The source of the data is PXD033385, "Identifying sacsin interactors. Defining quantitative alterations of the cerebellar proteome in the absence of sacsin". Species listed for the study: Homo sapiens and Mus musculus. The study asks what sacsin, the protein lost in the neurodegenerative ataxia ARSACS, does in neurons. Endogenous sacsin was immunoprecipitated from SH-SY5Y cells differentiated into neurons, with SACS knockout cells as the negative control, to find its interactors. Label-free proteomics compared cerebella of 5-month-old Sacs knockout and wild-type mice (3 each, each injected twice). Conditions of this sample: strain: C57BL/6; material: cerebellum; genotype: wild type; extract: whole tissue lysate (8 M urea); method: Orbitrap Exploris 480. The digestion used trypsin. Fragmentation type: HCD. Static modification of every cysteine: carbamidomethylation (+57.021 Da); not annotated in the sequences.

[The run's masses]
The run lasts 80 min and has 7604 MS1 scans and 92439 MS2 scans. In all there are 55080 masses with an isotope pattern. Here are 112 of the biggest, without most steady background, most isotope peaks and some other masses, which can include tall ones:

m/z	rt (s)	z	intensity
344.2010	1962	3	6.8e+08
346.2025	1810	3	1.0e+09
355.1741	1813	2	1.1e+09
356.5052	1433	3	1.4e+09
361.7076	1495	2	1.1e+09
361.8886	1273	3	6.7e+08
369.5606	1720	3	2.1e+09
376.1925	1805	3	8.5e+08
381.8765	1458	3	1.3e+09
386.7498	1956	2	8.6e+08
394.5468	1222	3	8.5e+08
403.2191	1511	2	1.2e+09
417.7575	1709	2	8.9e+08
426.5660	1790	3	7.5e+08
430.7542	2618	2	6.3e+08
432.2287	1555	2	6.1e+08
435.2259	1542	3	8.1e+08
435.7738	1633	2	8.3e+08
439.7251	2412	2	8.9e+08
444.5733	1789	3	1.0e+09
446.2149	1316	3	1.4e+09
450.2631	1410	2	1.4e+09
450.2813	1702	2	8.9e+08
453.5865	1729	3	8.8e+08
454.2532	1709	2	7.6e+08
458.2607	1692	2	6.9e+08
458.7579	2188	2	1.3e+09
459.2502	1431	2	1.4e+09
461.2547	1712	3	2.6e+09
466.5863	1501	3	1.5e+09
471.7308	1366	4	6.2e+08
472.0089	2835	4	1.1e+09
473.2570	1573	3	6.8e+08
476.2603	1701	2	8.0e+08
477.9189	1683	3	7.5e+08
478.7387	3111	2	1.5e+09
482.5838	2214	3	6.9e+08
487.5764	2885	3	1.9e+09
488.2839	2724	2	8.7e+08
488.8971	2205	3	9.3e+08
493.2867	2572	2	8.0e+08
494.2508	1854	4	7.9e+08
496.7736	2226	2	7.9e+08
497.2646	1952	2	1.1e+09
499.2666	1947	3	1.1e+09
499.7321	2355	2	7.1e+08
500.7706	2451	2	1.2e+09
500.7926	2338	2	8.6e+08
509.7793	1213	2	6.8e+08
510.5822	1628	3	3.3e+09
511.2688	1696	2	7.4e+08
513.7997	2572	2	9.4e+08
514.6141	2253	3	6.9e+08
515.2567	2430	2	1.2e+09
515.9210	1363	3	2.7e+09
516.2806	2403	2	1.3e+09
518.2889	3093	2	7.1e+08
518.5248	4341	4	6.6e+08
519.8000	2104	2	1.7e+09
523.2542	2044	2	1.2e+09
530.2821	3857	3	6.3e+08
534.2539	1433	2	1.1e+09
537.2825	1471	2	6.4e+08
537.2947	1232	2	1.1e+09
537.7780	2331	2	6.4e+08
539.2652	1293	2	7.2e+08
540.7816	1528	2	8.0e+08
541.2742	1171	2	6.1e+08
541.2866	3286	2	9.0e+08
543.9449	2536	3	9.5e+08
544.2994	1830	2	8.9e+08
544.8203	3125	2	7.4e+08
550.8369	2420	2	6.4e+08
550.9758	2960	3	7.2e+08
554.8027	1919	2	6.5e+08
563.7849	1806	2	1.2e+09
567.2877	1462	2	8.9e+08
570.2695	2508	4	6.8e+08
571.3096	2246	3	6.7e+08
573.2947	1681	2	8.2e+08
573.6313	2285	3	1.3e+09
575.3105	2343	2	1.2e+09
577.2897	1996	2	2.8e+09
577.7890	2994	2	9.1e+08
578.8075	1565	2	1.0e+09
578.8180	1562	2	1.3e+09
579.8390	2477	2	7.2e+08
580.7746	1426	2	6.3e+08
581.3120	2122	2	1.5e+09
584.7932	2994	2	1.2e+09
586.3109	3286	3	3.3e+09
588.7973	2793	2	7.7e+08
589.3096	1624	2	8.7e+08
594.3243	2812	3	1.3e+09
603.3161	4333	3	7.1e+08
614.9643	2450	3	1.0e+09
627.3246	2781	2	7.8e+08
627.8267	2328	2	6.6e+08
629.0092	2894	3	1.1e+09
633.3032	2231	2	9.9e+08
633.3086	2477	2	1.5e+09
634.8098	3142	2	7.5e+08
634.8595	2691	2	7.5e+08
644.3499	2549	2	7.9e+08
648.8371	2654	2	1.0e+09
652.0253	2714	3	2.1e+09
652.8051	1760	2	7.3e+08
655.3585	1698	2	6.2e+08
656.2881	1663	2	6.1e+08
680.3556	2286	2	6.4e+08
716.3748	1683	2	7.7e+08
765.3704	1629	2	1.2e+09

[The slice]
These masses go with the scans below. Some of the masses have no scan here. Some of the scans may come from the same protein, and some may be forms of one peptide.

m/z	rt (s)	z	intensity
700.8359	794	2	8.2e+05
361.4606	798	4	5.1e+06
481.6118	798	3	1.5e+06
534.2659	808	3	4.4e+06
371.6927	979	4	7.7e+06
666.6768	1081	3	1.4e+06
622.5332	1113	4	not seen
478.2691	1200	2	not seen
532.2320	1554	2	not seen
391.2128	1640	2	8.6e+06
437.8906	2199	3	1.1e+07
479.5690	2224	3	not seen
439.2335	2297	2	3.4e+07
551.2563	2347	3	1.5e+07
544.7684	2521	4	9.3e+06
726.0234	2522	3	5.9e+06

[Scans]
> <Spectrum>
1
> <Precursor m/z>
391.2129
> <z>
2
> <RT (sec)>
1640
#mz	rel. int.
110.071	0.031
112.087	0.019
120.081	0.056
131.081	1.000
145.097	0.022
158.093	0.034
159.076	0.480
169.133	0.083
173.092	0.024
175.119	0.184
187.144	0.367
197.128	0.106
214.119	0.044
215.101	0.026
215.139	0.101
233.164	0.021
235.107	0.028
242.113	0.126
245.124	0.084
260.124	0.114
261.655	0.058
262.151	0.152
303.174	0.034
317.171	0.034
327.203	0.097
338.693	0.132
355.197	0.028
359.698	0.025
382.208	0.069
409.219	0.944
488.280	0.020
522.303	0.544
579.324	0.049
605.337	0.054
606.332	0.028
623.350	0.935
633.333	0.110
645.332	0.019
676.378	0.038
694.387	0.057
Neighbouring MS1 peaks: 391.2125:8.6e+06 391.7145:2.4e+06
Peak annotations:
175.119 → y1
262.151 → y2
409.219 → y3
522.303 → y4
261.655 → y4++
623.350 → y5
694.387 → y6
159.076 → b2
260.124 → b3
158.093 → y1-NH3
245.124 → y2-NH3
605.337 → y5-H2O
303.174 → y5-H2O++
676.378 → y6-H2O
338.693 → y6-H2O++
242.113 → b3-H2O
355.197 → b4-H2O
131.081 → a2
382.208 → precursor-H2O++
145.097 → internal AT-CO
173.092 → internal AT
187.144 → internal TL-CO
197.128 → internal TL-H2O
215.139 → internal TL
235.107 → internal FS
112.087 → R-NH3 immonium
120.081 → F immonium
Top candidate: SATLFSR (0.99)
Protein: ATP-citrate synthase (Acly, Q91V92)

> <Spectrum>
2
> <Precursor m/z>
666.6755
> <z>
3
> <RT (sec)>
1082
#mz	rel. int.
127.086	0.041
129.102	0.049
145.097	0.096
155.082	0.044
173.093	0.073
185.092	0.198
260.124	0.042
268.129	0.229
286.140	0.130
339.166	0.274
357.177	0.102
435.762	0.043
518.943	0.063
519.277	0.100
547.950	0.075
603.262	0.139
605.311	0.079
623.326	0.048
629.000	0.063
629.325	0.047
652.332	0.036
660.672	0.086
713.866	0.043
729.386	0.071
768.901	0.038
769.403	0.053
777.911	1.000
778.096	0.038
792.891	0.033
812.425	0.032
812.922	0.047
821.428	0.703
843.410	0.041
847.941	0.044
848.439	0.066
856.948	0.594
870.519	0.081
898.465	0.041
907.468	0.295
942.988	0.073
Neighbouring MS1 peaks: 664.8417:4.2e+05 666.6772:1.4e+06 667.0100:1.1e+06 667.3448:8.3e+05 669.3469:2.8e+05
Peak annotations:
870.519 → y8
435.762 → y8++
729.386 → y14++
777.911 → y15++
821.428 → y16++
856.948 → y17++
907.468 → y18++
942.988 → y19++
629.000 → y19+++
185.092 → b2
286.140 → b3
357.177 → b4
129.102 → y1-H2O
768.901 → y15-H2O++
769.403 → y15-NH3++
812.425 → y16-H2O++
812.922 → y16-NH3++
847.941 → y17-H2O++
848.439 → y17-NH3++
898.465 → y18-H2O++
268.129 → b3-H2O
339.166 → b4-H2O
660.672 → precursor-H2O+++
127.086 → internal PG-CO
145.097 → internal AT-CO
155.082 → internal PG
173.093 → internal AT
260.124 → internal TAS
Top candidate: (+42.01)-AATASPGAGRMDGKPRTSPK (0.90)
Protein: Mitochondrial 2-oxoglutarate/malate carrier protein (Slc25a11, Q9CR62)

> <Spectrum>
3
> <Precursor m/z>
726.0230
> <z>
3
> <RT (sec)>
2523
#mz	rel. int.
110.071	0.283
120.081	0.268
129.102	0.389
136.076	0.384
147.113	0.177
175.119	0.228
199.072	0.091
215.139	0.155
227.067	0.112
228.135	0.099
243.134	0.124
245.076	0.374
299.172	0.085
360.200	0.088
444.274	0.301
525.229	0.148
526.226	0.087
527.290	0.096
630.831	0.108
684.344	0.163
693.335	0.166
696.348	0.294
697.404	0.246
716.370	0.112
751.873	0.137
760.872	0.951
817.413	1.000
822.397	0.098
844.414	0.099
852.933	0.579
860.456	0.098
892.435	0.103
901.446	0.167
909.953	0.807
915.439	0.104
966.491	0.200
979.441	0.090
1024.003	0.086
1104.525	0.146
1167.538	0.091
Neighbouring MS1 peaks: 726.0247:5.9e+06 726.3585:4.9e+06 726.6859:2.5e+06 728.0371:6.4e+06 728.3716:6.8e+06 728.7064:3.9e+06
Peak annotations:
175.119 → y1
444.274 → y7++
630.831 → y10++
696.348 → y11++
760.872 → y12++
817.413 → y13++
852.933 → y14++
909.953 → y15++
966.491 → y16++
1024.003 → y17++
245.076 → b2
751.873 → y12-H2O++
844.414 → y14-NH3++
901.446 → y15-NH3++
227.067 → b2-H2O
525.229 → b5-H2O
215.139 → internal IE-CO
228.135 → internal IN
243.134 → internal IE
299.172 → internal INA
Top candidate: EDINAIEMEEDKRDLISR (0.99)
Protein: RNA-binding protein 25 (Rbm25, B2RY56)

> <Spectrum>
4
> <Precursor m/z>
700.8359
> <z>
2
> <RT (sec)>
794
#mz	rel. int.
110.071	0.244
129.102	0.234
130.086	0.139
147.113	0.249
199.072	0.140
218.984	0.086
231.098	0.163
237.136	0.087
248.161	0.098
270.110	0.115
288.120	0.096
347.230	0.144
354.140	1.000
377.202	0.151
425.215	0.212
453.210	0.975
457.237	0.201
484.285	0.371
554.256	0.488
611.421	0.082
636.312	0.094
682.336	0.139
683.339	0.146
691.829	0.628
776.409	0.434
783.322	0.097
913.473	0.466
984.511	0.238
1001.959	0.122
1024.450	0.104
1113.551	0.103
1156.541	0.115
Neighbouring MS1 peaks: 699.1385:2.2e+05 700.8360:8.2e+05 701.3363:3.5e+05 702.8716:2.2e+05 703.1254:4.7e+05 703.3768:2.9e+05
Peak annotations:
147.113 → y1
377.202 → y3
776.409 → y7
913.473 → y8
457.237 → y8++
984.511 → y9
1113.551 → y10
636.312 → y12++
288.120 → b3
783.322 → b8
1024.450 → b10
129.102 → y1-H2O
130.086 → y1-NH3
199.072 → b2-H2O
270.110 → b3-H2O
554.256 → b11-H2O++
691.829 → precursor-H2O++
231.098 → internal TE
110.071 → H immonium
Top candidate: ESAEAHGTIQTEK (0.99)
Protein: Keratin-like protein KRT222 (Krt222, Q8CCX5) (or a close relative)

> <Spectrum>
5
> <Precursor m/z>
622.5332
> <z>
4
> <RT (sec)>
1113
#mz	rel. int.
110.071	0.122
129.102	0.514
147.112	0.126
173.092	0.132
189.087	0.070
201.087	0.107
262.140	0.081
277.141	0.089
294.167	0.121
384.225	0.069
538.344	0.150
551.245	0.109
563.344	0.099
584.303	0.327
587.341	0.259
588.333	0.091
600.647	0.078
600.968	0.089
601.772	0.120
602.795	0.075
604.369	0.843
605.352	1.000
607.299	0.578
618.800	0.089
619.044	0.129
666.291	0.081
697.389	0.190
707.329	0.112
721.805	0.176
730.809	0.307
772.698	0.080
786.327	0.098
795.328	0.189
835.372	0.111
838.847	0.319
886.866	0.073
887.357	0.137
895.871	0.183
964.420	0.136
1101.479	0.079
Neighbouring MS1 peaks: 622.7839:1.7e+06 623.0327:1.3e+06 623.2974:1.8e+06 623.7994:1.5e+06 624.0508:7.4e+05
Peak annotations:
147.112 → y1
262.140 → y2
707.329 → y6
835.372 → y7
964.420 → y8
1101.479 → y9
551.245 → y9++
601.772 → y10++
666.291 → y11++
730.809 → y12++
795.328 → y13++
838.847 → y14++
895.871 → y15++
201.087 → b2
584.303 → b6
697.389 → b7
129.102 → y1-H2O
721.805 → y12-H2O++
786.327 → y13-H2O++
886.866 → y15-H2O++
887.357 → y15-NH3++
173.092 → a2
189.087 → internal ST
384.225 → internal KPSA
110.071 → H immonium
Top candidate: AEKPSALNSEEETHEQSTEQDK (0.99)
Protein: SPARC-like protein 1 (Sparcl1, P70663)

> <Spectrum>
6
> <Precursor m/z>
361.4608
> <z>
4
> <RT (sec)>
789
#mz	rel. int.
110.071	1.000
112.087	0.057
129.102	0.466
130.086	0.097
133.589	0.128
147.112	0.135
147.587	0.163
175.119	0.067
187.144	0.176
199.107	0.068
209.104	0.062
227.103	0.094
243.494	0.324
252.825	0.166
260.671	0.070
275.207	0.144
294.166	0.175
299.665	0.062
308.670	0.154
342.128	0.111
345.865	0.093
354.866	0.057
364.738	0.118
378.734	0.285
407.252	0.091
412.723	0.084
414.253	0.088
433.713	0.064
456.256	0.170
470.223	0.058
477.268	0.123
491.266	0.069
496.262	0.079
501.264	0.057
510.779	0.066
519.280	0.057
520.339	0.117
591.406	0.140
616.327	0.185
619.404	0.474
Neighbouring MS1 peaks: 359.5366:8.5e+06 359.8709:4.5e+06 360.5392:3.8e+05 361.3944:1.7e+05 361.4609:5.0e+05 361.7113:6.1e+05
Peak annotations:
147.112 → y1
275.207 → y2
519.280 → y4
616.327 → y5
308.670 → y5++
412.723 → y7++
294.166 → b2
147.587 → b2++
407.252 → b3
520.339 → b4
260.671 → b4++
619.404 → b5
378.734 → b6++
252.825 → b6+++
414.253 → b7++
129.102 → y1-H2O
130.086 → y1-NH3
501.264 → y4-H2O
299.665 → y5-H2O++
591.406 → a5
199.107 → internal PE-CO
209.104 → internal HA
227.103 → internal PE
342.128 → internal PED
470.223 → internal PEDK
110.071 → H immonium
112.087 → R-NH3 immonium
Top candidate: RHLLVHAPEDKK (0.99)
Protein: ATP-citrate synthase (Acly, Q91V92)

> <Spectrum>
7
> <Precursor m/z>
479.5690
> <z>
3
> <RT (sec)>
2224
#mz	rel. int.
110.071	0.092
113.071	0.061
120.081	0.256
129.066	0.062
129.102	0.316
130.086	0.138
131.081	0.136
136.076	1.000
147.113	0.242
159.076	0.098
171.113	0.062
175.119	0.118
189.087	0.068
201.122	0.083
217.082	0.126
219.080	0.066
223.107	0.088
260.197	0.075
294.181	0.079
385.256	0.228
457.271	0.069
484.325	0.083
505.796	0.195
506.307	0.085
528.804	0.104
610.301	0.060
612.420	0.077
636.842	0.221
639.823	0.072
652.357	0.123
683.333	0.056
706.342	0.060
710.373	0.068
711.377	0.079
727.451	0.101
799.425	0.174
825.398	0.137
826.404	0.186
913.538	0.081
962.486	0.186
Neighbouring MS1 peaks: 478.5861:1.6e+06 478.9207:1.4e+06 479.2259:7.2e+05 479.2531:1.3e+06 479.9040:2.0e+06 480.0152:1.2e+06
Peak annotations:
147.113 → y1
652.357 → y4
799.425 → y5
962.486 → y6
639.823 → y9++
683.333 → y10++
159.076 → b2
129.102 → y1-H2O
130.086 → y1-NH3
131.081 → a2
189.087 → internal ST
120.081 → F immonium
136.076 → Y immonium
Top candidate: ASSTQYFWYRK (0.99)
Protein: Sodium- and chloride-dependent transporter XTRP3A (Slc6a20a, Q8VDB9) (or a close relative)

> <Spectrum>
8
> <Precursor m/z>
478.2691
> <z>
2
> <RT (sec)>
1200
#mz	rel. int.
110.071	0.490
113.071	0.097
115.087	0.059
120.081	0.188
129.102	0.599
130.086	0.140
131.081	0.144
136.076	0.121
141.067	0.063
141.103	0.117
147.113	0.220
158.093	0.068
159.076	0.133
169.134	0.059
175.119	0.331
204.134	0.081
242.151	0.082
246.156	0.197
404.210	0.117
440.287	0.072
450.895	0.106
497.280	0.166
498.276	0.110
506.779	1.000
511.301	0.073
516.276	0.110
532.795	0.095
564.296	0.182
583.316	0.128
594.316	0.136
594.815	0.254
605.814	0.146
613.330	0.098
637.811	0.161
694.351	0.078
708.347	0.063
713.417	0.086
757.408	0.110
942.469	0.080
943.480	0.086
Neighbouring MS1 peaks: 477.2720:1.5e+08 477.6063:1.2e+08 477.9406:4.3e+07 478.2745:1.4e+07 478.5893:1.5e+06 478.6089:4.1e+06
Peak annotations:
175.119 → y1
246.156 → y2
158.093 → y1-NH3
Top candidate: KGEAGLPGAR (0.60) or DLDRLPAR (0.10) or something else (0.30)
Different peptides fit this precursor.
Protein: Collagen alpha-1(XXVIII) chain (COL28A1, Q2UY09, Homo sapiens), if the peptide is right

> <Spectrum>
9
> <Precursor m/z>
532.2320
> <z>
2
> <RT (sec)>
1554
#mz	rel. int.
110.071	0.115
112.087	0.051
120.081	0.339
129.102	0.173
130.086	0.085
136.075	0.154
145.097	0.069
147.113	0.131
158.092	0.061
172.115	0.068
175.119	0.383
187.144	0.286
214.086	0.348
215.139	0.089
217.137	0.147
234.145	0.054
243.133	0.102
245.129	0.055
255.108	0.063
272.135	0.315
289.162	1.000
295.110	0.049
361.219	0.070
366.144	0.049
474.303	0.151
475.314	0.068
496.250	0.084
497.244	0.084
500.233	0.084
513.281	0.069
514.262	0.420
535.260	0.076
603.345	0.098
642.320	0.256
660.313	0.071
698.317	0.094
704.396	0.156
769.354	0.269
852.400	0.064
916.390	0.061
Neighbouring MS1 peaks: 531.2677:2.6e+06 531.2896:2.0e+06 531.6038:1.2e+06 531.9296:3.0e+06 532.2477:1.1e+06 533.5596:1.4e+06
Peak annotations:
147.113 → y1
535.260 → y4
698.317 → y5
769.354 → y6
916.390 → y7
295.110 → b2
366.144 → b3
129.102 → y1-H2O
130.086 → y1-NH3
500.233 → precursor-CH4SO++
120.081 → F immonium
136.075 → Y immonium
Top candidate: FM(+15.99)AYEQMK (0.99)
Protein: Mitochondrial adenyl nucleotide antiporter SLC25A25 (Slc25a25, A2ASZ8)

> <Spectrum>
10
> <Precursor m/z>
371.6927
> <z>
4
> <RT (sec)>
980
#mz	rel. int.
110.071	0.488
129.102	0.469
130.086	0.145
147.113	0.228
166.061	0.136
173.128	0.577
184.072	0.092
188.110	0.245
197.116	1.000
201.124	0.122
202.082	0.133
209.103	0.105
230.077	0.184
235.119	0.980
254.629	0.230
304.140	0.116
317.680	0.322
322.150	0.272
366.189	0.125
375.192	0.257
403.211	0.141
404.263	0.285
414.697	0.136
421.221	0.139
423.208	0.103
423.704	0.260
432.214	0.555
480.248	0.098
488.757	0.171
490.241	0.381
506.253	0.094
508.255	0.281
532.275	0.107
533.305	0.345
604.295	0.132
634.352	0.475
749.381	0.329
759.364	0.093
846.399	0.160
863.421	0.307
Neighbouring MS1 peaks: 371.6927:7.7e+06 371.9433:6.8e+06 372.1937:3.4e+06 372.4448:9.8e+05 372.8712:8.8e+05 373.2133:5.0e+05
Peak annotations:
147.113 → y1
404.263 → y3
533.305 → y4
634.352 → y5
317.680 → y5++
749.381 → y6
375.192 → y6++
863.421 → y7
432.214 → y7++
488.757 → y8++
532.275 → y9++
235.119 → b2
322.150 → b3
421.221 → b4
508.255 → b5
254.629 → b5++
129.102 → y1-H2O
130.086 → y1-NH3
366.189 → y6-H2O++
846.399 → y7-NH3
423.208 → y7-H2O++
423.704 → y7-NH3++
480.248 → y8-NH3++
304.140 → b3-H2O
403.211 → b4-H2O
490.241 → b5-H2O
173.128 → internal SL-CO
201.124 → internal SL
202.082 → internal ND-CO
230.077 → internal ND
110.071 → H immonium
Top candidate: PHSVSLNDTETRK (0.99)
Protein: Vesicle-associated membrane protein-associated protein A (Vapa, Q9WV55)

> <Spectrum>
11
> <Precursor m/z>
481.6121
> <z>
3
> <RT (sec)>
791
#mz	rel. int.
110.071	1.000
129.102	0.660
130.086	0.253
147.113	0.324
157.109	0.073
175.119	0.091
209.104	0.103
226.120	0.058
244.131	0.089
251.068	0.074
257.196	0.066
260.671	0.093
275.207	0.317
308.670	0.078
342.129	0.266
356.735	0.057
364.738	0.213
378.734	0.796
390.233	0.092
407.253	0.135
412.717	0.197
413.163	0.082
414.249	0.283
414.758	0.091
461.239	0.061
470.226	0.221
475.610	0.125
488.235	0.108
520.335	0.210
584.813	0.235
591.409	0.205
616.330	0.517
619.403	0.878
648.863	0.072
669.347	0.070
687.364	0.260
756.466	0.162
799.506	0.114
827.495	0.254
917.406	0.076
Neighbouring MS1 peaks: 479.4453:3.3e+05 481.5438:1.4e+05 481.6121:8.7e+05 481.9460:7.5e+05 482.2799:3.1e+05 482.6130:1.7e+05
The same neutral mass as scan 6, at another charge and at about the same time. Recurring here: scan 6's b5, b6++, b7++, y1, y2, y5, y5++ and y7++.
Peak annotations:
147.113 → y1
275.207 → y2
390.233 → y3
616.330 → y5
308.670 → y5++
687.364 → y6
412.717 → y7++
407.253 → b3
520.335 → b4
260.671 → b4++
619.403 → b5
756.466 → b6
378.734 → b6++
827.495 → b7
414.249 → b7++
584.813 → b10++
648.863 → b11++
129.102 → y1-H2O
130.086 → y1-NH3
257.196 → y2-H2O
669.347 → y6-H2O
591.409 → a5
799.506 → a7
475.610 → precursor-H2O+++
209.104 → internal HA
244.131 → internal DK
342.129 → internal PED
413.163 → internal APED
470.226 → internal PEDK
110.071 → H immonium
Top candidate: RHLLVHAPEDKK (0.99)
Protein: ATP-citrate synthase (Acly, Q91V92)

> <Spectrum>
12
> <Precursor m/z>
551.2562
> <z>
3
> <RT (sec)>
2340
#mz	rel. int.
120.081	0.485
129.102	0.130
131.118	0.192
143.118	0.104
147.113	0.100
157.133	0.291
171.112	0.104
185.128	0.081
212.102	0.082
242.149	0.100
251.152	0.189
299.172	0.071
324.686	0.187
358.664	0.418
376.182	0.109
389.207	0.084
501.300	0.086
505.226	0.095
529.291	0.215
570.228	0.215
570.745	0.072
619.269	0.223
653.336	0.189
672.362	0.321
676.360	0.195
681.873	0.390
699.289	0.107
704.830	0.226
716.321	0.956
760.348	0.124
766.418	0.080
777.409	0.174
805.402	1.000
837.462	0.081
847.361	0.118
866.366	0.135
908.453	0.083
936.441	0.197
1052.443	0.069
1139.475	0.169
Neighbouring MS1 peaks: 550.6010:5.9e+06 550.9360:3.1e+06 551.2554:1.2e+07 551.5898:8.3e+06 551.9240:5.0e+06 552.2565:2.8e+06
Peak annotations:
147.113 → y1
376.182 → y3
505.226 → y4
619.269 → y5
716.321 → y6
358.664 → y6++
847.361 → y7
529.291 → b4
676.360 → b5
805.402 → b6
936.441 → b7
129.102 → y1-H2O
699.289 → y6-NH3
501.300 → a4
777.409 → a6
908.453 → a7
212.102 → internal PN
120.081 → F immonium
Top candidate: LRCVFEMPNENDK (0.99)
Protein: Vesicle-associated membrane protein-associated protein A (Vapa, Q9WV55)

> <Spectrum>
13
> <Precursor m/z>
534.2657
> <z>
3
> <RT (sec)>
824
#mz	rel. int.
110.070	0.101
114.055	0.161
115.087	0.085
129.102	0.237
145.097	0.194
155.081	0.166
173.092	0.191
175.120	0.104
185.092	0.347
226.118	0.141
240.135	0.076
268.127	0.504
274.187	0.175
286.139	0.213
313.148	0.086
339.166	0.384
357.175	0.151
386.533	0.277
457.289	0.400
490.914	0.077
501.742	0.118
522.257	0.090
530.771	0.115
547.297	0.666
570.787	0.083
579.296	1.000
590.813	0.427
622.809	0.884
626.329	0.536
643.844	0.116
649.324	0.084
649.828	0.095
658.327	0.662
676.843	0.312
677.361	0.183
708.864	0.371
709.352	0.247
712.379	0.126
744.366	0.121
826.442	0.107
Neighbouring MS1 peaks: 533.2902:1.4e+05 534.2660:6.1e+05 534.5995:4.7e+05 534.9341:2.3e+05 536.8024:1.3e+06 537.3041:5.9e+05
Compared with scan 2, the neutral mass is about 397.23 Da lighter. Recurring here: that scan's b2, b3 and b4. Shifted by that mass, divided by the ion's charge: scan 2's y14++ to 530.771 (y10++ here), y15++ to 579.296 (y11++ here), y16++ to 622.809 (y12++ here), y17++ to 658.327 (y13++ here), y18++ to 708.864 (y14++ here).
Peak annotations:
175.120 → y1
457.289 → y4
530.771 → y10++
579.296 → y11++
622.809 → y12++
658.327 → y13++
708.864 → y14++
744.366 → y15++
114.055 → b1
185.092 → b2
286.139 → b3
357.175 → b4
522.257 → y10-NH3++
547.297 → y11-CH4SO++
570.787 → y11-NH3++
590.813 → y12-CH4SO++
626.329 → y13-CH4SO++
649.324 → y13-H2O++
649.828 → y13-NH3++
712.379 → y15-CH4SO++
268.127 → b3-H2O
339.166 → b4-H2O
145.097 → internal AT-CO
155.081 → internal PG
173.092 → internal AT
226.118 → internal PGA
Top candidate: (+42.01)-AATASPGAGRM(+15.99)DGKPR (0.99)
Protein: Mitochondrial 2-oxoglutarate/malate carrier protein (Slc25a11, Q9CR62)

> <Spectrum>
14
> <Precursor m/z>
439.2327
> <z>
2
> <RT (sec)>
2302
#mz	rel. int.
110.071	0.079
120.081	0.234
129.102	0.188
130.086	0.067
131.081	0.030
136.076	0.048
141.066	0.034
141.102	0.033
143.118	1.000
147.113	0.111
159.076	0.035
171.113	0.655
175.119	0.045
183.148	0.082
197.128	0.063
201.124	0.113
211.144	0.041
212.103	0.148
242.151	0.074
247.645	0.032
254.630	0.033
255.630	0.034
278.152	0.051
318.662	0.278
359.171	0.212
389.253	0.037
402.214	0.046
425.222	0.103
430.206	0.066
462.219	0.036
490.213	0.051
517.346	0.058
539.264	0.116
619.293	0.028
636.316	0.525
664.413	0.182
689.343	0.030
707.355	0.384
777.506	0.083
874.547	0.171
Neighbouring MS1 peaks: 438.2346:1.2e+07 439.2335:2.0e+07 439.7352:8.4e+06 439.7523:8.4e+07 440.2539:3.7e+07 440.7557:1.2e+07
Peak annotations:
147.113 → y1
278.152 → y2
425.222 → y3
539.264 → y4
636.316 → y5
318.662 → y5++
707.355 → y6
171.113 → b2
242.151 → b3
129.102 → y1-H2O
130.086 → y1-NH3
619.293 → y5-NH3
402.214 → y7-NH3++
143.118 → a2
212.103 → internal PN
359.171 → internal PNF
430.206 → internal APNF
490.213 → internal PNFM
120.081 → F immonium
Top candidate: GLAPNFMK (0.50) or GIAPNFMK (0.50)
These differ only by I and L, which have the same mass.
Protein: Mitochondrial adenyl nucleotide antiporter SLC25A25 (Slc25a25, A2ASZ8) (or a close relative)

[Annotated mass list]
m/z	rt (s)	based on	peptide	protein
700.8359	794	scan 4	ESAEAHGTIQTEK	Krt222 (or a close relative)
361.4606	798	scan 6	RHLLVHAPEDKK	Acly
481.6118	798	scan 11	RHLLVHAPEDKK	Acly
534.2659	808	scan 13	(+42.01)-AATASPGAGRM(+15.99)DGKPR	Slc25a11
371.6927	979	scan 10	PHSVSLNDTETRK	Vapa
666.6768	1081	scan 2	(+42.01)-AATASPGAGRMDGKPRTSPK	Slc25a11
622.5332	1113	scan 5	AEKPSALNSEEETHEQSTEQDK	Sparcl1
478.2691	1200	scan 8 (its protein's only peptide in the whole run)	KGEAGLPGAR (uncertain)	COL28A1, if the peptide is right (rests on one peptide)
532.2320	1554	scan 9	FM(+15.99)AYEQMK	Slc25a25
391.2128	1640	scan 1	SATLFSR	Acly
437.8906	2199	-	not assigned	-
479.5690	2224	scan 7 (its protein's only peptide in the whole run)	ASSTQYFWYRK	Slc6a20a (or a close relative) (rests on one peptide)
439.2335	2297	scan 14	GLAPNFMK (I or L uncertain)	Slc25a25 (or a close relative)
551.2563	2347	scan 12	LRCVFEMPNENDK	Vapa
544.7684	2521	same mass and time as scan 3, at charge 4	EDINAIEMEEDKRDLISR	Rbm25
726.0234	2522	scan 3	EDINAIEMEEDKRDLISR	Rbm25

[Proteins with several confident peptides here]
- Scans 1, 6 and 11: 2 peptides of ATP-citrate synthase (Acly, Q91V92). These scans cover residues 167-178 and 479-485 of its 1091 residues.
- Scans 2 and 13: 2 peptides of Mitochondrial 2-oxoglutarate/malate carrier protein (Slc25a11, Q9CR62). These scans cover residues 2-21 of its 314 residues.
- Scans 9 and 14: 2 peptides of Mitochondrial adenyl nucleotide antiporter SLC25A25 (Slc25a25, A2ASZ8). These scans cover residues 261-268 and 438-445 of its 469 residues. 1 of the peptides could also come from a close relative.
- Scans 10 and 12: 2 peptides of Vesicle-associated membrane protein-associated protein A (Vapa, Q9WV55). These scans cover residues 126-138 and 162-174 of its 249 residues.